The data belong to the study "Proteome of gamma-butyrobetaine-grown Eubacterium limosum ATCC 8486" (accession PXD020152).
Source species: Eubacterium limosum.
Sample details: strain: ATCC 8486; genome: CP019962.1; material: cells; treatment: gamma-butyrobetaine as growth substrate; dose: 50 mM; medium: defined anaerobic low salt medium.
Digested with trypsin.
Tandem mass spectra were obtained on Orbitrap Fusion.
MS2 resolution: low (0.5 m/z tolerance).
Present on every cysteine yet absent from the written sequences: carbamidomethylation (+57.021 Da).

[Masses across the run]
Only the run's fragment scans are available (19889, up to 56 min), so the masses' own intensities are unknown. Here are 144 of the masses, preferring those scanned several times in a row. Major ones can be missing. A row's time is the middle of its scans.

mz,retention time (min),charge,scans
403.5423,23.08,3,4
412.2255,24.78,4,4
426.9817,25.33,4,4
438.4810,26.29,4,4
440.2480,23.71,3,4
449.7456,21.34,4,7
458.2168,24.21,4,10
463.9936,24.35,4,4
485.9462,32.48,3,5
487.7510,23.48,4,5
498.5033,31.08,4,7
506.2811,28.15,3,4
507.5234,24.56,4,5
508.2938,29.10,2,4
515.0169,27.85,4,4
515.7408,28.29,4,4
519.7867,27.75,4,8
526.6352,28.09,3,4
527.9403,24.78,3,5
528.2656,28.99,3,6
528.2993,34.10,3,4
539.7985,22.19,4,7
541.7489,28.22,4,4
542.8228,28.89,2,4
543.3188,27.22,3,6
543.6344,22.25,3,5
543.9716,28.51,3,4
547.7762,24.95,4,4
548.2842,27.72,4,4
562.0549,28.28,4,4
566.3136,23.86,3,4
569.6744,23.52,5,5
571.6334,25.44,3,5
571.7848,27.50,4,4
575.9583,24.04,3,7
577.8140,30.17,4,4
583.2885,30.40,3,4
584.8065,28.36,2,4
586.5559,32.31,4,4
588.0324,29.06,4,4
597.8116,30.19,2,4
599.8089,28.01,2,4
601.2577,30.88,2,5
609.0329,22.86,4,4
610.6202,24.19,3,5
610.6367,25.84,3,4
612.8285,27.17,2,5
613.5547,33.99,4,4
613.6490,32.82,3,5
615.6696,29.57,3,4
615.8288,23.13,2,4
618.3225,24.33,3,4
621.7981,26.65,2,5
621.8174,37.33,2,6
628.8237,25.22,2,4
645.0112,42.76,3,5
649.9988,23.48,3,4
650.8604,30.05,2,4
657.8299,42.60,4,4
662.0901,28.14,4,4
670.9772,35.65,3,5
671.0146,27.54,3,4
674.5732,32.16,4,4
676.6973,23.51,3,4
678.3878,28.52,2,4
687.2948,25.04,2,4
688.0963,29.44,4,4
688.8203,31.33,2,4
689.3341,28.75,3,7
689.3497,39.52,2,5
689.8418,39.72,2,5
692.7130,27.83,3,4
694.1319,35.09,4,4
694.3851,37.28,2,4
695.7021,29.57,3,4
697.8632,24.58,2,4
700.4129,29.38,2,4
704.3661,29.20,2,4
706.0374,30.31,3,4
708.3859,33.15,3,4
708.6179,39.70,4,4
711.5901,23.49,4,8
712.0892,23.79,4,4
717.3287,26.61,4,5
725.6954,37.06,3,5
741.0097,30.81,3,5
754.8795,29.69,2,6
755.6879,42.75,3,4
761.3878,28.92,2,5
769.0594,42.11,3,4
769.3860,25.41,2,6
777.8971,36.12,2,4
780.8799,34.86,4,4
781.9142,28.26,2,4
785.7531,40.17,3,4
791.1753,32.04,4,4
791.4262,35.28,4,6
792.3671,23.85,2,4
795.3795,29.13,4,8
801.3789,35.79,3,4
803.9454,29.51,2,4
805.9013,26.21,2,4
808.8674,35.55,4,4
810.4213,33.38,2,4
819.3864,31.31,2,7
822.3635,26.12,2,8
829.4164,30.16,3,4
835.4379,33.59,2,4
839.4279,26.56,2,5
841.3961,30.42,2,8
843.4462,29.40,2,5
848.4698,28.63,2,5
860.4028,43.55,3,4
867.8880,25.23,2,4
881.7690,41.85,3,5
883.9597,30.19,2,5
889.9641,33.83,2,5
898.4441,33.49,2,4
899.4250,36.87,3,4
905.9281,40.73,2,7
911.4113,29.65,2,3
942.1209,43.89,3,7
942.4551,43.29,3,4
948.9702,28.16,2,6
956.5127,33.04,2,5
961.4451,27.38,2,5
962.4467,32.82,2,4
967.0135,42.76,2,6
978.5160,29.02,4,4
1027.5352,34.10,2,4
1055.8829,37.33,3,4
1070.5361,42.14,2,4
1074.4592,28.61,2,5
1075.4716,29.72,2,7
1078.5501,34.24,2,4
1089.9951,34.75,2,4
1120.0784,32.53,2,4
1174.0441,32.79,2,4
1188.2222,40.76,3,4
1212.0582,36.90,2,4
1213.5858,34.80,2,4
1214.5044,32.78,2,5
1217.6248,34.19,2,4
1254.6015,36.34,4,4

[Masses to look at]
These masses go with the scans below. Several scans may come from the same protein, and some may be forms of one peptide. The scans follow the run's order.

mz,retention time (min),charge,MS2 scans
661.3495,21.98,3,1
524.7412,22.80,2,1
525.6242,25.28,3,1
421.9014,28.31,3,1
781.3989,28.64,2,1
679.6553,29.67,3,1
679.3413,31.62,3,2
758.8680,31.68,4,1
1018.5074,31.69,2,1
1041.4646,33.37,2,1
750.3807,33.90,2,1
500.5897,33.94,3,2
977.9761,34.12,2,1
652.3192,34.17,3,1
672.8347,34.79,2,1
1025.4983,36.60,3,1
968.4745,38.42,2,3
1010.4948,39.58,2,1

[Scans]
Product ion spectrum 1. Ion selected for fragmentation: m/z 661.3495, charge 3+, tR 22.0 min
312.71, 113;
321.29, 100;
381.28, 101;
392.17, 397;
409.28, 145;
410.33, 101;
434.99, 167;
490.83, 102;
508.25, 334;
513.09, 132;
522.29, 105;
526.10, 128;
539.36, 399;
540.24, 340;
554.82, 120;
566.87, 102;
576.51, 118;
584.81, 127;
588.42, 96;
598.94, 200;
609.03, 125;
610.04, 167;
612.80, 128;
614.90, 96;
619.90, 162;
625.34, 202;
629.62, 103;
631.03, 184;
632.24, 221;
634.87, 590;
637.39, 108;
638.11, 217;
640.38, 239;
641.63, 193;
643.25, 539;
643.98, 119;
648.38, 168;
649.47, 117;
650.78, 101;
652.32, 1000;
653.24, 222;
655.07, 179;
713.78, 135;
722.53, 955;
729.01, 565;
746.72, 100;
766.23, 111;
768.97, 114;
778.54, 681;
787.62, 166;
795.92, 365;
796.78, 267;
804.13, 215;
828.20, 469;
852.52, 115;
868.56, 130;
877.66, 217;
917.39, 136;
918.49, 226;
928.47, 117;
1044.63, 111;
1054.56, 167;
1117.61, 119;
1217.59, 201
Fragment matches:
m/z 652.32: y(5)
m/z 722.53: b(13)²⁺
m/z 778.54: y(13)²⁺
m/z 729.01: y(12)²⁺
m/z 828.20: y(14)²⁺
m/z 539.36: y(4)
m/z 392.17: y(3)
m/z 795.92: b(14)²⁺
m/z 508.25: b(5)-H2O
m/z 653.24: y(5) isotope
m/z 877.66: y(15)²⁺
m/z 1217.59: b(11)
m/z 434.99: b(8)²⁺
m/z 1054.56: b(10)
m/z 409.28: b(4)-H2O
m/z 868.56: b(8) or y(15)-H2O²⁺
m/z 928.47: y(7)
m/z 522.29: y(8)²⁺ or y(4)-NH3
Proposed peptides:
* EVVVVDQVADYLIFNMK (near certain)
Protein: Aldehyde dehydrogenase EutE (B2M23_06190, A0AAC9QY97)

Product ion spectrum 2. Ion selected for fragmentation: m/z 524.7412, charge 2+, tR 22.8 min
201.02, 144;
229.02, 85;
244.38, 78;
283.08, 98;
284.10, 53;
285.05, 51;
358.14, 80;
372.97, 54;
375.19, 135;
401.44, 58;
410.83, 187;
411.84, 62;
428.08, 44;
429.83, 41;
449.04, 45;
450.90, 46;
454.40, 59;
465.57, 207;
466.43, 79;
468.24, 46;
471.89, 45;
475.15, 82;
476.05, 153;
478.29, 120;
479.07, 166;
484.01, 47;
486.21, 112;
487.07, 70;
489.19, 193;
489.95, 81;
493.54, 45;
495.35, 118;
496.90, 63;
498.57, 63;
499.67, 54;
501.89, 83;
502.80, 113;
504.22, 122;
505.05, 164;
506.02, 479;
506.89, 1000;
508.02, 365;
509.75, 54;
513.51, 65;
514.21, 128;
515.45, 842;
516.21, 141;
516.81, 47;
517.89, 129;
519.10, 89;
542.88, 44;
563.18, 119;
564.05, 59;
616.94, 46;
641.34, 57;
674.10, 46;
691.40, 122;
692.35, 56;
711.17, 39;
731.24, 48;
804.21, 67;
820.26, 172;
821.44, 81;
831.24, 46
Fragment matches:
m/z 515.45: precursor-H2O²⁺
m/z 506.02: y(4)
m/z 489.19: y(4)-NH3
m/z 410.83: y(7)²⁺
m/z 820.26: y(7)
m/z 201.02: a(2)
m/z 375.19: y(3)
m/z 691.40: y(6)
m/z 563.18: y(5)
m/z 486.21: b(4)
m/z 229.02: b(2)
m/z 821.44: y(7) isotope
m/z 358.14: b(3)
m/z 564.05: y(5) isotope
m/z 692.35: y(6) isotope
m/z 468.24: b(4)-H2O
Proposed peptides:
* DIEQGMAER (near certain)
Protein: ECF RNA polymerase sigma factor SigW (sigW_1, A0A6N3GRI6)

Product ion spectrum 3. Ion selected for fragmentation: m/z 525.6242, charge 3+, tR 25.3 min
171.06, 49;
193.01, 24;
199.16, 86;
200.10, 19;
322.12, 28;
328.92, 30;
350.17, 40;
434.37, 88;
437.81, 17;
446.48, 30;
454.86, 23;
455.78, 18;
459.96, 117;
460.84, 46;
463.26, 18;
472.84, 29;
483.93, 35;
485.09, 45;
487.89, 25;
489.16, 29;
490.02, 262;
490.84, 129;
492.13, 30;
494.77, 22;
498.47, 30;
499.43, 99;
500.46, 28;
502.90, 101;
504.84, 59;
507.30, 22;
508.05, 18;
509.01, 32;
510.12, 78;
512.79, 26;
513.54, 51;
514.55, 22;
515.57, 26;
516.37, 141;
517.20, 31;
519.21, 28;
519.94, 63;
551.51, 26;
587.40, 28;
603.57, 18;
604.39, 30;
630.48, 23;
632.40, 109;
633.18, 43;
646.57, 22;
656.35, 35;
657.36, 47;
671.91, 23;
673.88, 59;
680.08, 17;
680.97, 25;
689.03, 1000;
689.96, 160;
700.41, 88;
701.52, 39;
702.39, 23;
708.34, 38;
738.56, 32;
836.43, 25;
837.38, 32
Fragment matches:
m/z 689.03: y(13)²⁺
m/z 459.96: y(13)³⁺ or b(9)²⁺
m/z 632.40: y(12)²⁺
m/z 434.37: y(8)²⁺
m/z 199.16: b(2)
m/z 708.34: b(7)
m/z 656.35: y(6)
m/z 738.56: y(14)²⁺
Proposed peptides:
* VVIGSHDPNPLVAEK (near certain)
Protein: Riboflavin biosynthesis protein RibD (ribD, A0AAC9QX59)

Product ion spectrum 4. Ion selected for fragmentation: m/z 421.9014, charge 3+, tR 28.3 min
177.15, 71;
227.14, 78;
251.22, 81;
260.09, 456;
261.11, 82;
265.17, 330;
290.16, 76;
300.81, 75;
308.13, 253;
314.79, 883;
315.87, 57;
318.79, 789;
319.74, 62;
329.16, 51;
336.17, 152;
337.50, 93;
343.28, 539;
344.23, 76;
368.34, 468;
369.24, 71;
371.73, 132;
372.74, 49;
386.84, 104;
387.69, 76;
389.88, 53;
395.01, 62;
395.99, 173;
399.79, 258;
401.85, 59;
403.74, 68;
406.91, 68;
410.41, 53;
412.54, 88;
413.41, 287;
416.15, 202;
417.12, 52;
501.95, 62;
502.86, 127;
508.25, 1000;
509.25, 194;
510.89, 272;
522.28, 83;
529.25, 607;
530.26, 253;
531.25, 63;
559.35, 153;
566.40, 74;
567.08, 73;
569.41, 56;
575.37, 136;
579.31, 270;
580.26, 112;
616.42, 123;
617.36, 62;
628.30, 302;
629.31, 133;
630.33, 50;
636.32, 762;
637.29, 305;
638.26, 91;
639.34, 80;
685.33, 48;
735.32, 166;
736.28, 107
Fragment matches:
m/z 314.79: b(5)²⁺
m/z 318.79: y(6)²⁺
m/z 636.32: y(6)
m/z 529.25: b(4)
m/z 343.28: b(6)²⁺
m/z 368.34: y(7)²⁺
m/z 260.09: y(2)
m/z 265.17: b(4)²⁺
m/z 637.29: y(6) isotope
m/z 628.30: b(5)
m/z 579.31: y(5)
m/z 530.26: b(4) isotope
m/z 416.15: b(3)
m/z 735.32: y(7)
m/z 559.35: b(10)²⁺
m/z 629.31: b(5) isotope
m/z 371.73: b(7)²⁺
m/z 502.86: b(9)²⁺
m/z 580.26: y(5) isotope
m/z 522.28: y(4)
m/z 290.16: y(5)²⁺
m/z 417.12: b(3) isotope
m/z 685.33: b(6)
Proposed peptides:
* RCVLVGGFDIK (near certain)
Protein: Aldehyde dehydrogenase EutE (B2M23_06190, A0AAC9QY97)

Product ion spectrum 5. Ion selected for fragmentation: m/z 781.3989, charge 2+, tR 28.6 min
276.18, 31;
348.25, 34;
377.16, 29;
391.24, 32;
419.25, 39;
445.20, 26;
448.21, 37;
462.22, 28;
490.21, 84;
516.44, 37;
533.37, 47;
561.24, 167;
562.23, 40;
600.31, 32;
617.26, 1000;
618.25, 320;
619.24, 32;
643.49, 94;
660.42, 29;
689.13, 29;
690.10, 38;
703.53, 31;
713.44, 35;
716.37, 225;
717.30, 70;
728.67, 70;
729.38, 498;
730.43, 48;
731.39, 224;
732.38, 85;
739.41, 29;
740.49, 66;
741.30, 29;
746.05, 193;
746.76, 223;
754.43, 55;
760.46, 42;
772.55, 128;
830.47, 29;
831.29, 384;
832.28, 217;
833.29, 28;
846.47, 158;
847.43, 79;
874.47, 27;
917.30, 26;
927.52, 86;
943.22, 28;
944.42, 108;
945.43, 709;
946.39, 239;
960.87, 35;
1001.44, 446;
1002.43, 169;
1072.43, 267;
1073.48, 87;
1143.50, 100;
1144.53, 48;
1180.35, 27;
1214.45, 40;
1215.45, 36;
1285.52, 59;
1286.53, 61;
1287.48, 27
Fragment matches:
m/z 617.26: y(5)
m/z 945.43: b(10)
m/z 1001.44: y(9)
m/z 831.29: y(7)
m/z 1072.43: y(10)
m/z 946.39: b(10) isotope
m/z 716.37: y(6)
m/z 731.39: b(8)
m/z 832.28: y(7) isotope
m/z 1002.43: y(9) isotope
m/z 561.24: b(6)
m/z 846.47: b(9)
m/z 772.55: precursor-H2O²⁺
m/z 944.42: y(8)
m/z 1143.50: y(11)
m/z 643.49: y(13)²⁺
m/z 1073.48: y(10) isotope
m/z 927.52: b(10)-H2O
m/z 732.38: b(8) isotope
m/z 490.21: b(5)
m/z 847.43: b(9) isotope
m/z 717.30: y(6) isotope
m/z 1286.53: b(13)
m/z 1285.52: y(13)
m/z 1144.53: y(11) isotope
m/z 533.37: a(6)
m/z 1214.45: y(12)
m/z 562.23: b(6) isotope
m/z 419.25: b(4)
m/z 1215.45: y(12) isotope
m/z 713.44: b(8)-H2O
m/z 348.25: b(3)
m/z 276.18: y(2)
m/z 462.22: a(5)
m/z 1287.48: b(13) isotope
Proposed peptides:
* YIAAAAGLDVPEDTR (near certain)
Protein: Aldehyde dehydrogenase EutE (B2M23_06190, A0AAC9QY97)

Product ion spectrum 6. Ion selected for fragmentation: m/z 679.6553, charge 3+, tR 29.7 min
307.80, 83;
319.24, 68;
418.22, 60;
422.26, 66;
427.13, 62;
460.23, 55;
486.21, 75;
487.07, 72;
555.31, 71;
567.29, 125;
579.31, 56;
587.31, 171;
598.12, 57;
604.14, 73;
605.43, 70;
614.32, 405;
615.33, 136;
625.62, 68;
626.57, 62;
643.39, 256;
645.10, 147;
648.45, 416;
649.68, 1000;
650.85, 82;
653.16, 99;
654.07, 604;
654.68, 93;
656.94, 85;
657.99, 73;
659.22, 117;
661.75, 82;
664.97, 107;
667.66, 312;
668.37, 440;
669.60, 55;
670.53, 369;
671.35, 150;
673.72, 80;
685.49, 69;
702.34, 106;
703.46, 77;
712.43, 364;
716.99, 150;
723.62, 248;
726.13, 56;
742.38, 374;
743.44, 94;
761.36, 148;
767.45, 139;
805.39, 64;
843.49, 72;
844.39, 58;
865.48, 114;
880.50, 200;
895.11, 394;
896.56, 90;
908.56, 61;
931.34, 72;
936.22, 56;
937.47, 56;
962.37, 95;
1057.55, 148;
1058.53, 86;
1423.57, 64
Fragment matches:
m/z 668.37: y(13)²⁺
m/z 648.45: b(11)²⁺
m/z 614.32: y(6)
m/z 895.11: y(17)-H2O²⁺
m/z 742.38: y(8)
m/z 712.43: b(13)²⁺
m/z 587.31: b(5)
m/z 716.99: y(14)-H2O²⁺
m/z 615.33: y(6) isotope
m/z 865.48: b(7)
m/z 702.34: b(6)
m/z 743.44: y(8) isotope
m/z 307.80: y(6)²⁺
m/z 673.72: precursor-H2O³⁺
m/z 843.49: y(9)
m/z 685.49: y(7)
m/z 319.24: y(3)
m/z 422.26: y(9)²⁺
m/z 1423.57: b(13)
m/z 418.22: y(4)
m/z 936.22: b(8)
m/z 726.13: y(14)²⁺
Proposed peptides:
* VMDQIDYAEETGAPVVDGK (near certain)
Protein: Aldehyde dehydrogenase EutE (B2M23_06190, A0AAC9QY97)

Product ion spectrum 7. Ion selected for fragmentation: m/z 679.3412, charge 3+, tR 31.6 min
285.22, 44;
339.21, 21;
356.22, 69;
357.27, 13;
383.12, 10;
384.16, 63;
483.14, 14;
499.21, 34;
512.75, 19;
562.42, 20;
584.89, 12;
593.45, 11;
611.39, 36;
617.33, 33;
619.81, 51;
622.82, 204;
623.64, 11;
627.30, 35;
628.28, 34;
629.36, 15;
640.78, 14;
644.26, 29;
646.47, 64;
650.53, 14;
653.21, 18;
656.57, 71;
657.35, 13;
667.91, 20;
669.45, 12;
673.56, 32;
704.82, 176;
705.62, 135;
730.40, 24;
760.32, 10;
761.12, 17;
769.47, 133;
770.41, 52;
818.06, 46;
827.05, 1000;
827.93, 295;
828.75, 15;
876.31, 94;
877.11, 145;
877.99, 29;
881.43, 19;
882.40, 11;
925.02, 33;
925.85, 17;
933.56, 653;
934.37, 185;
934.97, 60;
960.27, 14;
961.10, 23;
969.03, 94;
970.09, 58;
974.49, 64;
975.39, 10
Fragment matches:
m/z 827.05: y(15)²⁺
m/z 933.56: y(17)²⁺
m/z 622.82: y(17)³⁺
m/z 704.82: y(13)²⁺
m/z 769.47: y(14)²⁺
m/z 969.03: y(18)²⁺
m/z 876.31: y(16)²⁺
m/z 656.57: b(13)²⁺
m/z 356.22: a(4)
m/z 384.16: b(4)
m/z 619.81: y(11)²⁺
m/z 285.22: b(3)
m/z 499.21: b(5)
Proposed peptides:
* VANVDEGIDVAVELEHGNR (near certain)
Protein: Aldehyde dehydrogenase EutE (B2M23_06190, A0AAC9QY97)

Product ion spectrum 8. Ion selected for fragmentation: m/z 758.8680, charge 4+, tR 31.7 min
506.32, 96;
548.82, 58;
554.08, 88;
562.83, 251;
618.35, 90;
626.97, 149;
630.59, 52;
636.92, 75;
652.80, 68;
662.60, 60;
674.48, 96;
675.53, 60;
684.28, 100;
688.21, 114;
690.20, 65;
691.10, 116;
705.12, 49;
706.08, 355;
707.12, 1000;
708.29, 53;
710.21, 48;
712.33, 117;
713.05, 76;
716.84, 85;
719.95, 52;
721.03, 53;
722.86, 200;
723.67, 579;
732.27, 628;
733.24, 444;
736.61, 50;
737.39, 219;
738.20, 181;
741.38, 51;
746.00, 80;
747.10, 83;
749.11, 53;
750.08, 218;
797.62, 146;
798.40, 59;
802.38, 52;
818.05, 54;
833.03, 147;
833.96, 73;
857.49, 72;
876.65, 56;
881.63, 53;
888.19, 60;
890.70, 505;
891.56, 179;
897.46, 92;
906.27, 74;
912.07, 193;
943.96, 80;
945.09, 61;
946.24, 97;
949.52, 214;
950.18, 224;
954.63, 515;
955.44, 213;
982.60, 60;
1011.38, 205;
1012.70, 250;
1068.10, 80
Fragment matches:
m/z 954.63: y(17)²⁺
m/z 890.70: y(16)²⁺
m/z 562.83: b(10)²⁺
m/z 1011.38: b(9) or y(18)²⁺
m/z 912.07: y(24)³⁺
m/z 626.97: b(11)²⁺
m/z 833.03: y(15)²⁺
m/z 797.62: y(14)²⁺
m/z 688.21: y(6)-NH3
m/z 684.28: b(12)²⁺
m/z 506.32: b(9)²⁺
m/z 674.48: y(18)³⁺
m/z 897.46: b(8)
m/z 747.10: y(13)²⁺
m/z 1068.10: y(19)²⁺
m/z 719.95: b(13)²⁺
m/z 802.38: y(7)
Proposed peptides:
* NAIAHCTENLQDATLYVTLTPCGHFGK via the M+1 peak (near certain)
Protein: Riboflavin biosynthesis protein RibD (ribD, A0AAC9QX59)

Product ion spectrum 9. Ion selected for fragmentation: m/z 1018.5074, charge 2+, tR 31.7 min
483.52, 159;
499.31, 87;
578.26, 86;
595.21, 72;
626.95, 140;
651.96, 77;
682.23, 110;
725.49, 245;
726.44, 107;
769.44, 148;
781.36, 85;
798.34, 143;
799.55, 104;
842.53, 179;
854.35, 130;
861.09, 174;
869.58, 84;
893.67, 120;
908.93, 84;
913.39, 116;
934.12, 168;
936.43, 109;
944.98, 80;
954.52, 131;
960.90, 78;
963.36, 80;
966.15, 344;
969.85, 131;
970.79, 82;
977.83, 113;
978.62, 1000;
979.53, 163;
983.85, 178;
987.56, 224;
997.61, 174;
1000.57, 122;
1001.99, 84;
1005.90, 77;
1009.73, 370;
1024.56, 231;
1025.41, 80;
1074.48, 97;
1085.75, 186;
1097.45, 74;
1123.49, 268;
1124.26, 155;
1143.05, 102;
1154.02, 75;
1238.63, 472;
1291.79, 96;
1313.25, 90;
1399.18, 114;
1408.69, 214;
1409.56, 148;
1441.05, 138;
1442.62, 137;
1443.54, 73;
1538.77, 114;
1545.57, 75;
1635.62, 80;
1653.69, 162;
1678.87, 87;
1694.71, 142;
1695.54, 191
Fragment matches:
m/z 1238.63: y(11)
m/z 1009.73: precursor-H2O²⁺
m/z 1123.49: y(10)
m/z 725.49: y(6)
m/z 1024.56: y(9)
m/z 1408.69: y(13)
m/z 769.44: y(14)²⁺
m/z 1409.56: y(13) isotope
m/z 798.34: b(8)
m/z 854.35: y(7)
m/z 913.39: b(9)
m/z 936.43: y(8)-NH3
m/z 726.44: y(6) isotope
m/z 499.31: b(5)
m/z 781.36: b(8)-NH3
m/z 1025.41: y(9) isotope
m/z 595.21: y(5)-NH3
Proposed peptides:
* VANVDEGIDVAVELEHGNR (very likely)
Protein: Aldehyde dehydrogenase EutE (B2M23_06190, A0AAC9QY97)

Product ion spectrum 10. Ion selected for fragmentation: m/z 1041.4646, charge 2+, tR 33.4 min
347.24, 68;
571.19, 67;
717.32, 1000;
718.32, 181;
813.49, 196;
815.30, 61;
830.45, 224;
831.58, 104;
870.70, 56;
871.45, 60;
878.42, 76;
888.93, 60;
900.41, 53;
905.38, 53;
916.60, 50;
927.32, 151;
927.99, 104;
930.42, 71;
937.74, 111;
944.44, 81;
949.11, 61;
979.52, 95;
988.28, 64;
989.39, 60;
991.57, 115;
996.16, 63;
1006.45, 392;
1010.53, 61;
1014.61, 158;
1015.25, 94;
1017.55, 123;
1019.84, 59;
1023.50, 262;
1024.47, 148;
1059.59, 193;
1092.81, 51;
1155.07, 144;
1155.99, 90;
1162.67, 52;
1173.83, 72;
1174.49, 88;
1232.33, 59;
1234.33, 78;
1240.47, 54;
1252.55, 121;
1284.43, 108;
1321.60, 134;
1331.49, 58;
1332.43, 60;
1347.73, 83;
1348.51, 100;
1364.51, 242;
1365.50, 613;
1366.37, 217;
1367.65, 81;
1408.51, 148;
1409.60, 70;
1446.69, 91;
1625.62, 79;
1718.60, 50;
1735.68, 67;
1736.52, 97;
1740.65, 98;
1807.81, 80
Fragment matches:
m/z 717.32: y(6)
m/z 1365.50: b(12)
m/z 1023.50: b(9)
m/z 830.45: y(7)
m/z 1366.37: b(12) isotope
m/z 813.49: y(14)²⁺ or y(7)-NH3
m/z 1059.59: y(9)
m/z 718.32: y(6) isotope
m/z 927.32: y(16)²⁺ or y(8)-NH3
m/z 1408.51: y(12)
m/z 1024.47: b(9) isotope
m/z 1321.60: y(11)
m/z 1252.55: b(11)
m/z 831.58: y(7) isotope
m/z 1348.51: b(12)-NH3
m/z 1740.65: y(15)
m/z 1174.49: y(10)
m/z 1347.73: b(12)-H2O
m/z 944.44: y(8)
m/z 1625.62: y(14)
m/z 1234.33: b(11)-H2O
m/z 1409.60: y(12) isotope
m/z 347.24: y(3)
m/z 1735.68: b(15)
m/z 1718.60: b(15)-NH3
Proposed peptides:
* DIIDGCSFDN[Deamidated]NLPCIAEK (likely)
* DIIDGCSFDNN[Deamidated]LPCIAEK (long shot)
Same sequence; the site is what is uncertain.
Protein: Aldehyde dehydrogenase EutE (B2M23_06190, A0AAC9QY97)

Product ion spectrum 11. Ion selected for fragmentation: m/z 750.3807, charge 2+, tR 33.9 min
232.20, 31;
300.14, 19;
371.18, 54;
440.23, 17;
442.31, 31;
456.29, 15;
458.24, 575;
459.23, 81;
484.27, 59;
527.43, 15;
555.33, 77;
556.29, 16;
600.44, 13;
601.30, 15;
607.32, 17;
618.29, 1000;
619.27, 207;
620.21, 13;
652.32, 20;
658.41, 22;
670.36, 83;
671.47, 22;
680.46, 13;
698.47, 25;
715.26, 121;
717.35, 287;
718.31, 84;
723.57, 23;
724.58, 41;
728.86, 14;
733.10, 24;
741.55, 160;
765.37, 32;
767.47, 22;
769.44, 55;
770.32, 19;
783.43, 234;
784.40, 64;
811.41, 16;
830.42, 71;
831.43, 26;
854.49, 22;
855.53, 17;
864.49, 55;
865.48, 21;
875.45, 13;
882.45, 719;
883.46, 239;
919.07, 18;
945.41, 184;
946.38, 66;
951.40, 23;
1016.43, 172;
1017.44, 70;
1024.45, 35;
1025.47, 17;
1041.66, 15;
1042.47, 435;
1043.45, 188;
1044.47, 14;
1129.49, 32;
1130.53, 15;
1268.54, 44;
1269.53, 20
Fragment matches:
m/z 618.29: y(5)
m/z 882.45: b(9)
m/z 458.24: y(4)
m/z 1042.47: b(10)
m/z 717.35: y(6)
m/z 883.46: b(9) isotope
m/z 783.43: b(8)
m/z 619.27: y(5) isotope
m/z 1043.45: b(10) isotope
m/z 945.41: y(8)
m/z 1016.43: y(9)
m/z 741.55: precursor-H2O²⁺
m/z 715.26: y(13)²⁺
m/z 718.31: y(6) isotope
m/z 670.36: b(7)
m/z 459.23: y(4) isotope
m/z 555.33: b(6)
m/z 830.42: y(7)
m/z 1017.44: y(9) isotope
m/z 946.38: y(8) isotope
m/z 784.40: b(8) isotope
m/z 484.27: b(5)
m/z 864.49: b(9)-H2O
m/z 371.18: b(4)
m/z 1268.54: b(12)
m/z 1024.45: b(10)-H2O
m/z 765.37: b(8)-H2O
m/z 1129.49: y(10)
m/z 232.20: y(2)
m/z 831.43: y(7) isotope
m/z 658.41: y(12)²⁺
m/z 854.49: a(9)
m/z 671.47: b(7) isotope
m/z 1269.53: b(12) isotope
m/z 652.32: b(7)-H2O
m/z 300.14: b(3)
m/z 1025.47: b(10)-H2O isotope
m/z 556.29: b(6) isotope
m/z 1130.53: y(10) isotope
Proposed peptides:
* AIDALADLVCPEGR (near certain)
Protein: Aldehyde dehydrogenase EutE (B2M23_06190, A0AAC9QY97)

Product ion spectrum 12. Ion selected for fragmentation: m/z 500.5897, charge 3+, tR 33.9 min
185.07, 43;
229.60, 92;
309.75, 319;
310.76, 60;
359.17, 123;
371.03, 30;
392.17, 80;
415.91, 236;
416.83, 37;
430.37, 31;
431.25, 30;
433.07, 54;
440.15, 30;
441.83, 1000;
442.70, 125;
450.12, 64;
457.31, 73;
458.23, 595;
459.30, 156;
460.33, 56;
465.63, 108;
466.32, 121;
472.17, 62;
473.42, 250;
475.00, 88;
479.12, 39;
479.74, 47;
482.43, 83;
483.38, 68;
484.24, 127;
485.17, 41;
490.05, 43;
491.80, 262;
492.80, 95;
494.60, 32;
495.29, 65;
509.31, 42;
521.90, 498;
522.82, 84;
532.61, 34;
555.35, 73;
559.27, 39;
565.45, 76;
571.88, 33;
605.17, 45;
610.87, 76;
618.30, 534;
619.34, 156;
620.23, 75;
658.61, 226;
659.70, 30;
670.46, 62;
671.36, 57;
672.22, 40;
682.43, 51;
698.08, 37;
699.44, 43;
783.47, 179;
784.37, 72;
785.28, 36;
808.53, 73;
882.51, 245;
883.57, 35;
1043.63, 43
The same neutral mass as scan 11, at another charge and at about the same time. The peaks in common include scan 11's b(5), b(6), b(7), b(8), b(9), y(4), y(5) and y(12)²⁺.
Fragment matches:
m/z 441.83: b(9)²⁺
m/z 458.23: y(4)
m/z 618.30: y(5)
m/z 521.90: b(10)²⁺
m/z 309.75: y(5)²⁺
m/z 473.42: y(8)²⁺
m/z 882.51: b(9)
m/z 415.91: y(7)²⁺
m/z 658.61: y(12)²⁺
m/z 783.47: b(8)
m/z 459.30: y(4) isotope
m/z 619.34: y(5) isotope
m/z 484.24: b(5)
m/z 359.17: y(6)²⁺
m/z 466.32: b(5)-H2O
m/z 229.60: y(4)²⁺
m/z 392.17: b(8)²⁺
m/z 565.45: y(10)²⁺
m/z 555.35: b(6)
m/z 784.37: b(8) isotope
m/z 670.46: b(7)
m/z 185.07: b(2)
m/z 485.17: b(5) isotope
m/z 883.57: b(9) isotope
Proposed peptides:
* AIDALADLVCPEGR (near certain)
Protein: Aldehyde dehydrogenase EutE (B2M23_06190, A0AAC9QY97)

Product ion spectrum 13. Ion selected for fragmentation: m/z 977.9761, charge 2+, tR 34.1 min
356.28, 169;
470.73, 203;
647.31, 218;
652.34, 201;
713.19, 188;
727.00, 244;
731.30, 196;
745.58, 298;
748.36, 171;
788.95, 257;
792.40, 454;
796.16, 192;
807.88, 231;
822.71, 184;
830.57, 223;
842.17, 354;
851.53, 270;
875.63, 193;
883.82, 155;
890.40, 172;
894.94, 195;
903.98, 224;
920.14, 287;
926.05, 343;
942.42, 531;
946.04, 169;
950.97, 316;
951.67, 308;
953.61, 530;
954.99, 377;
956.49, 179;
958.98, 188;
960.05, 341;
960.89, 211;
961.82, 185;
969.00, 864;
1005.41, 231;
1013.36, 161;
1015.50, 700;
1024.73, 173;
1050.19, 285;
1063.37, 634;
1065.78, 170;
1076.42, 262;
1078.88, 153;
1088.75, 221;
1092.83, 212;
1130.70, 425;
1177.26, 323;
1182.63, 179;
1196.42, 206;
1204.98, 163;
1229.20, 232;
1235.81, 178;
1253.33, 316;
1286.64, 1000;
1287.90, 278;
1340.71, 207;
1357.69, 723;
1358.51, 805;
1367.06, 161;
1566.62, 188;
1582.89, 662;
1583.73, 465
Fragment matches:
m/z 1286.64: y(12)
m/z 969.00: precursor-H2O²⁺
m/z 1357.69: y(13)
m/z 1015.50: y(9)
m/z 1582.89: y(15)
m/z 1583.73: y(15) isotope
m/z 792.40: y(15)²⁺
m/z 1130.70: y(10)
m/z 1253.33: b(12)
m/z 1340.71: y(13)-NH3
m/z 652.34: b(6)-NH3
m/z 1566.62: b(15)
Proposed peptides:
* CPDPQAGVDAELLAEELK (near certain)
Protein: ECF RNA polymerase sigma factor SigW (sigW_1, A0A6N3GRI6)

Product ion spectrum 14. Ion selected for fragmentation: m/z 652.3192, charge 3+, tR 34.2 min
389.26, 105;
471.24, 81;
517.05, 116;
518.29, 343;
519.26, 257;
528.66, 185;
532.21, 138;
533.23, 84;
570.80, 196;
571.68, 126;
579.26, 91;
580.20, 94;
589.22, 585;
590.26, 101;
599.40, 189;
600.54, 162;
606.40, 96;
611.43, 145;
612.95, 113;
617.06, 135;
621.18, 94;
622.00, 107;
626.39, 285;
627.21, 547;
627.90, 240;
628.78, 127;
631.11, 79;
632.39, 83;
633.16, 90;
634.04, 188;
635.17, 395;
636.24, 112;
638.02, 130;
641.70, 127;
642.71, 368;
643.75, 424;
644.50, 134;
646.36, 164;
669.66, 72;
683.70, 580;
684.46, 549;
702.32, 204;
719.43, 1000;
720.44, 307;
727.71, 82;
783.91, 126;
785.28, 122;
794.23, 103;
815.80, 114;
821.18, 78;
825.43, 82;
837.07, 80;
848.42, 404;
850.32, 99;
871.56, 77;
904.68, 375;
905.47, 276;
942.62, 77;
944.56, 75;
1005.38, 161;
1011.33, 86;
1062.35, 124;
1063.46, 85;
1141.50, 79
Fragment matches:
m/z 719.43: b(14)²⁺
m/z 589.22: y(5)
m/z 683.70: b(13)²⁺
m/z 627.21: b(12)²⁺
m/z 643.75: y(12)²⁺
m/z 848.42: b(16)²⁺
m/z 904.68: b(17)²⁺
m/z 518.29: y(4)
m/z 702.32: y(6)
m/z 570.80: b(11)²⁺
m/z 646.36: precursor-H2O³⁺
m/z 783.91: b(15)²⁺
m/z 389.26: y(3)
m/z 590.26: y(5) isotope
m/z 580.20: b(5)-H2O
m/z 1011.33: b(10)
m/z 825.43: b(8)
m/z 944.56: y(8)
Proposed peptides:
* CPDPQAGVDAELLAEELK (very likely)
Protein: ECF RNA polymerase sigma factor SigW (sigW_1, A0A6N3GRI6)

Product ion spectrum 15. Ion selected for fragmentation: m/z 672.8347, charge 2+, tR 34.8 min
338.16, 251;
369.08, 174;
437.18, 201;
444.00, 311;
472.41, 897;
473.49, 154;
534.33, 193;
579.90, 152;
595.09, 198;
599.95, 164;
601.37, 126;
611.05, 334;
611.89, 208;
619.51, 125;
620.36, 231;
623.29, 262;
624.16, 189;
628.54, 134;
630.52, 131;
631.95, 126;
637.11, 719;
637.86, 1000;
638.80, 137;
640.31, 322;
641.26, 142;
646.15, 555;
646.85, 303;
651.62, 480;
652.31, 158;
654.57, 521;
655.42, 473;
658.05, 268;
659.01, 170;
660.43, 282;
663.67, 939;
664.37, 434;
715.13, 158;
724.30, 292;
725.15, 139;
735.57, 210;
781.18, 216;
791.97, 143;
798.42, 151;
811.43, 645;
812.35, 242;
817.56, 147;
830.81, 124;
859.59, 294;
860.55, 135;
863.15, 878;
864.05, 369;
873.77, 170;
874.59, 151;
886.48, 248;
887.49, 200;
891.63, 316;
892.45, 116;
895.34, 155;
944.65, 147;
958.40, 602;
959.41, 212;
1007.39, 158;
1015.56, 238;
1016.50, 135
Fragment matches:
m/z 663.67: precursor-H2O²⁺
m/z 811.43: y(6)
m/z 958.40: y(7)
m/z 724.30: y(5)
m/z 623.29: y(4)
m/z 338.16: y(2)
m/z 812.35: y(6) isotope
m/z 959.41: y(7) isotope
m/z 437.18: y(3)
m/z 534.33: b(5)
m/z 369.08: b(4)-H2O
m/z 1007.39: b(9)
m/z 579.90: y(9)²⁺
m/z 725.15: y(5) isotope
Proposed peptides:
* GESLFSTWVYR (near certain)
Protein: ECF RNA polymerase sigma factor SigW (sigW_1, A0A6N3GRI6)

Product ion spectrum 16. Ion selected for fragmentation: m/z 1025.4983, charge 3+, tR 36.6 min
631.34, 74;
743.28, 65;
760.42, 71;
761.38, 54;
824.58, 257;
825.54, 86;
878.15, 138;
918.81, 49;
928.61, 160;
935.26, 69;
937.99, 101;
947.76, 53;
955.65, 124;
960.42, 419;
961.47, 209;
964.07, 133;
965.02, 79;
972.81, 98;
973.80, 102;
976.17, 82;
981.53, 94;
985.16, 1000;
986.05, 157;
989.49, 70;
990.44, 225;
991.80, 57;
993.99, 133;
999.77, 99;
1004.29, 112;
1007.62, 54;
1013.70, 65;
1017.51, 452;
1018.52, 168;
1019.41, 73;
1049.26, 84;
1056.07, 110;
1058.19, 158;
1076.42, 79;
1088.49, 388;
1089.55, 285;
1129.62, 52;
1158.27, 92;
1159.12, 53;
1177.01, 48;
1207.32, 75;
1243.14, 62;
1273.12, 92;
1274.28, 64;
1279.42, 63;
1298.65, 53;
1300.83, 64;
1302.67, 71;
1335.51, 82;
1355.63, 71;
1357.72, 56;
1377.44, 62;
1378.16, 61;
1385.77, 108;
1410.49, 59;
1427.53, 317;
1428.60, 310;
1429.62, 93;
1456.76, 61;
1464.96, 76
Fragment matches:
m/z 985.16: b(20)-H2O²⁺
m/z 1017.51: y(11)
m/z 960.42: y(10)
m/z 1088.49: y(12)
m/z 1427.53: b(15)
m/z 1428.60: b(15) isotope
m/z 1089.55: y(12) isotope
m/z 824.58: y(17)²⁺
m/z 990.44: y(20)-NH3²⁺ or y(20)-H2O²⁺
m/z 961.47: y(10) isotope
m/z 1018.52: y(11) isotope
m/z 928.61: b(19)-H2O²⁺
m/z 1058.19: b(22)²⁺
m/z 993.99: b(20)²⁺
m/z 1004.29: b(11)-NH3
m/z 1056.07: y(22)²⁺
m/z 1385.77: b(29)²⁺
m/z 1158.27: y(24)²⁺
m/z 1335.51: b(28)²⁺
m/z 1302.67: y(14)
m/z 760.42: b(8)
m/z 743.28: b(8)-NH3
m/z 1243.14: y(26)²⁺
m/z 1410.49: b(15)-NH3
m/z 1129.62: y(23)²⁺
Proposed peptides:
* NGPSYAGIGFGGEGYPTFTIAGPTGEGLTSAK (very likely)
Protein: Aldehyde dehydrogenase EutE (B2M23_06190, A0AAC9QY97)

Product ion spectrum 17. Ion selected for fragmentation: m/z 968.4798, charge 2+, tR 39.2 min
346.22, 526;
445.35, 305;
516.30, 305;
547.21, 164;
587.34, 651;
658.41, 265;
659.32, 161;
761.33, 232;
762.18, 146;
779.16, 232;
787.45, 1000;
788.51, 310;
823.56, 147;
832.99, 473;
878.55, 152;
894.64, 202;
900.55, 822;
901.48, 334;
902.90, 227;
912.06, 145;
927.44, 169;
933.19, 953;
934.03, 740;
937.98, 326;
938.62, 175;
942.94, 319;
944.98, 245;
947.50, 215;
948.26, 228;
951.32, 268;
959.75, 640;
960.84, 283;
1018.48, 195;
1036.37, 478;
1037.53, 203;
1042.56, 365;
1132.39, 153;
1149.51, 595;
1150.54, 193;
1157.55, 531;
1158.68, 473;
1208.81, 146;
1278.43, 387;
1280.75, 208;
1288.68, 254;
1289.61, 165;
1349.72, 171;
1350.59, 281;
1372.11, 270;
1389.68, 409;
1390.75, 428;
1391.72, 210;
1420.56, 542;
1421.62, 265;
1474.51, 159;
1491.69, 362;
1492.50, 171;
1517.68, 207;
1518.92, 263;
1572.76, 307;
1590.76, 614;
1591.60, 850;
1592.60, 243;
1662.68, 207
Fragment matches:
m/z 787.45: y(8)
m/z 900.55: y(9)
m/z 587.34: y(6)
m/z 959.75: precursor-H2O²⁺
m/z 1590.76: b(16)
m/z 1149.51: b(11)
m/z 1420.56: b(14)
m/z 1157.55: y(12)
m/z 346.22: y(3)
m/z 1036.37: b(10)
m/z 1158.68: y(12) isotope
m/z 832.99: y(16)²⁺
m/z 1390.75: y(14) isotope
m/z 1389.68: y(14)
m/z 1278.43: b(12)
m/z 1042.56: y(11)
m/z 1491.69: b(15)
m/z 901.48: y(9) isotope
m/z 788.51: y(8) isotope
m/z 1572.76: b(16)-H2O
m/z 445.35: y(4)
m/z 516.30: y(5)
m/z 1421.62: b(14) isotope
m/z 658.41: y(7)
m/z 1288.68: y(13)
m/z 761.33: b(7)-H2O
m/z 948.26: b(9)-NH3
m/z 1517.68: y(15)
m/z 1037.53: b(10) isotope
m/z 1018.48: b(10)-H2O
m/z 1150.54: b(11) isotope
m/z 1492.50: b(15) isotope
m/z 1349.72: b(13)
m/z 1289.61: y(13) isotope
m/z 547.21: b(5)
m/z 1132.39: b(11)-NH3
m/z 762.18: b(7)-H2O isotope
Proposed peptides:
* DGVFQTMDAAIEAAAVAQK (near certain)
Protein: Aldehyde dehydrogenase EutE (B2M23_06190, A0AAC9QY97)

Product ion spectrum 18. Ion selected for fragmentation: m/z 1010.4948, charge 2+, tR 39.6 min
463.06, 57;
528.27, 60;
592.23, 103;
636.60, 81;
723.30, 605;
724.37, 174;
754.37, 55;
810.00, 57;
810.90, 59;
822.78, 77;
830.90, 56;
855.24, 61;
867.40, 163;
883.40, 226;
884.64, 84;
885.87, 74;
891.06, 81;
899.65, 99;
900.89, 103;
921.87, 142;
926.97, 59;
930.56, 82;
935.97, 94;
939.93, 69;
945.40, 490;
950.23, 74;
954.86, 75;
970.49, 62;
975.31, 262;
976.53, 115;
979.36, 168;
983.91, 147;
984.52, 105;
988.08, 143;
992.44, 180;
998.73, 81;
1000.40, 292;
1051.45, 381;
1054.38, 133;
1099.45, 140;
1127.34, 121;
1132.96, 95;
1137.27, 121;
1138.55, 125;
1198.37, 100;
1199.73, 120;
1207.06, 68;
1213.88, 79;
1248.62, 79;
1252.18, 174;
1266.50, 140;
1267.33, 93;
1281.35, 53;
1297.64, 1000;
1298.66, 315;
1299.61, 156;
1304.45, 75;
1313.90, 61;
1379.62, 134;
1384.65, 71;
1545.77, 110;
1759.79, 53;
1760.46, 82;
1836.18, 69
Fragment matches:
m/z 1297.64: b(12)
m/z 723.30: y(6)
m/z 1298.66: b(12) isotope
m/z 883.40: b(8)
m/z 724.37: y(6) isotope
m/z 1266.50: y(11)
m/z 1099.45: b(10)
m/z 1379.62: y(12)
m/z 1267.33: y(11) isotope
m/z 1248.62: y(11)-H2O
m/z 1384.65: b(13)
m/z 970.49: b(9)
m/z 528.27: b(5)
m/z 754.37: b(7)
m/z 1759.79: b(16)
Proposed peptides:
* LGEDILLESEVVSCSQEL (near certain)
Protein: Riboflavin biosynthesis protein RibD (ribD, A0AAC9QX59)

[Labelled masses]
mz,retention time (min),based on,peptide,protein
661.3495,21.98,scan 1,EVVVVDQVADYLIFNMK,Aldehyde dehydrogenase EutE (A0AAC9QY97)
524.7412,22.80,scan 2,DIEQGMAER,ECF RNA polymerase sigma factor SigW (A0A6N3GRI6)
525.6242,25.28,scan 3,VVIGSHDPNPLVAEK,ribD
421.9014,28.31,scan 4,RCVLVGGFDIK,Aldehyde dehydrogenase EutE (A0AAC9QY97)
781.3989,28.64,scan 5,YIAAAAGLDVPEDTR,Aldehyde dehydrogenase EutE (A0AAC9QY97)
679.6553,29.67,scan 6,VMDQIDYAEETGAPVVDGK,Aldehyde dehydrogenase EutE (A0AAC9QY97)
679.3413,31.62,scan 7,VANVDEGIDVAVELEHGNR,Aldehyde dehydrogenase EutE (A0AAC9QY97)
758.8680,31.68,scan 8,NAIAHCTENLQDATLYVTLTPCGHFGK via the M+1 peak,ribD
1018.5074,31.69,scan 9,VANVDEGIDVAVELEHGNR,Aldehyde dehydrogenase EutE (A0AAC9QY97)
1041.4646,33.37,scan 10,DIIDGCSFDN[Deamidated]NLPCIAEK (site uncertain),Aldehyde dehydrogenase EutE (A0AAC9QY97)
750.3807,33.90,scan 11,AIDALADLVCPEGR,Aldehyde dehydrogenase EutE (A0AAC9QY97)
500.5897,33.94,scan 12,AIDALADLVCPEGR,Aldehyde dehydrogenase EutE (A0AAC9QY97)
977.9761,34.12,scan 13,CPDPQAGVDAELLAEELK,ECF RNA polymerase sigma factor SigW (A0A6N3GRI6)
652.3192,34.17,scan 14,CPDPQAGVDAELLAEELK,ECF RNA polymerase sigma factor SigW (A0A6N3GRI6)
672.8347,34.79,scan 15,GESLFSTWVYR,ECF RNA polymerase sigma factor SigW (A0A6N3GRI6)
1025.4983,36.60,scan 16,NGPSYAGIGFGGEGYPTFTIAGPTGEGLTSAK,Aldehyde dehydrogenase EutE (A0AAC9QY97)
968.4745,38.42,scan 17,DGVFQTMDAAIEAAAVAQK,Aldehyde dehydrogenase EutE (A0AAC9QY97)
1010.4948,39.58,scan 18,LGEDILLESEVVSCSQEL,ribD

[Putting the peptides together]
- Scans 1, 4, 5, 6, 7, 9, 10, 11, 12, 16 and 17: 9 peptides of Aldehyde dehydrogenase EutE (B2M23_06190, A0AAC9QY97). These scans cover residues 13-50, 261-295, 307-320, 332-346, 373-391, 419-450 and 457-467 of its 467 residues.
- Scans 2, 13, 14 and 15: 3 peptides of ECF RNA polymerase sigma factor SigW (sigW_1, A0A6N3GRI6). These scans cover residues 67-77 and 104-130 of its 276 residues.
- Scans 3, 8 and 18: 3 peptides of Riboflavin biosynthesis protein RibD (ribD, A0AAC9QX59). These scans cover residues 54-80, 96-110 and 350-367 of its 367 residues.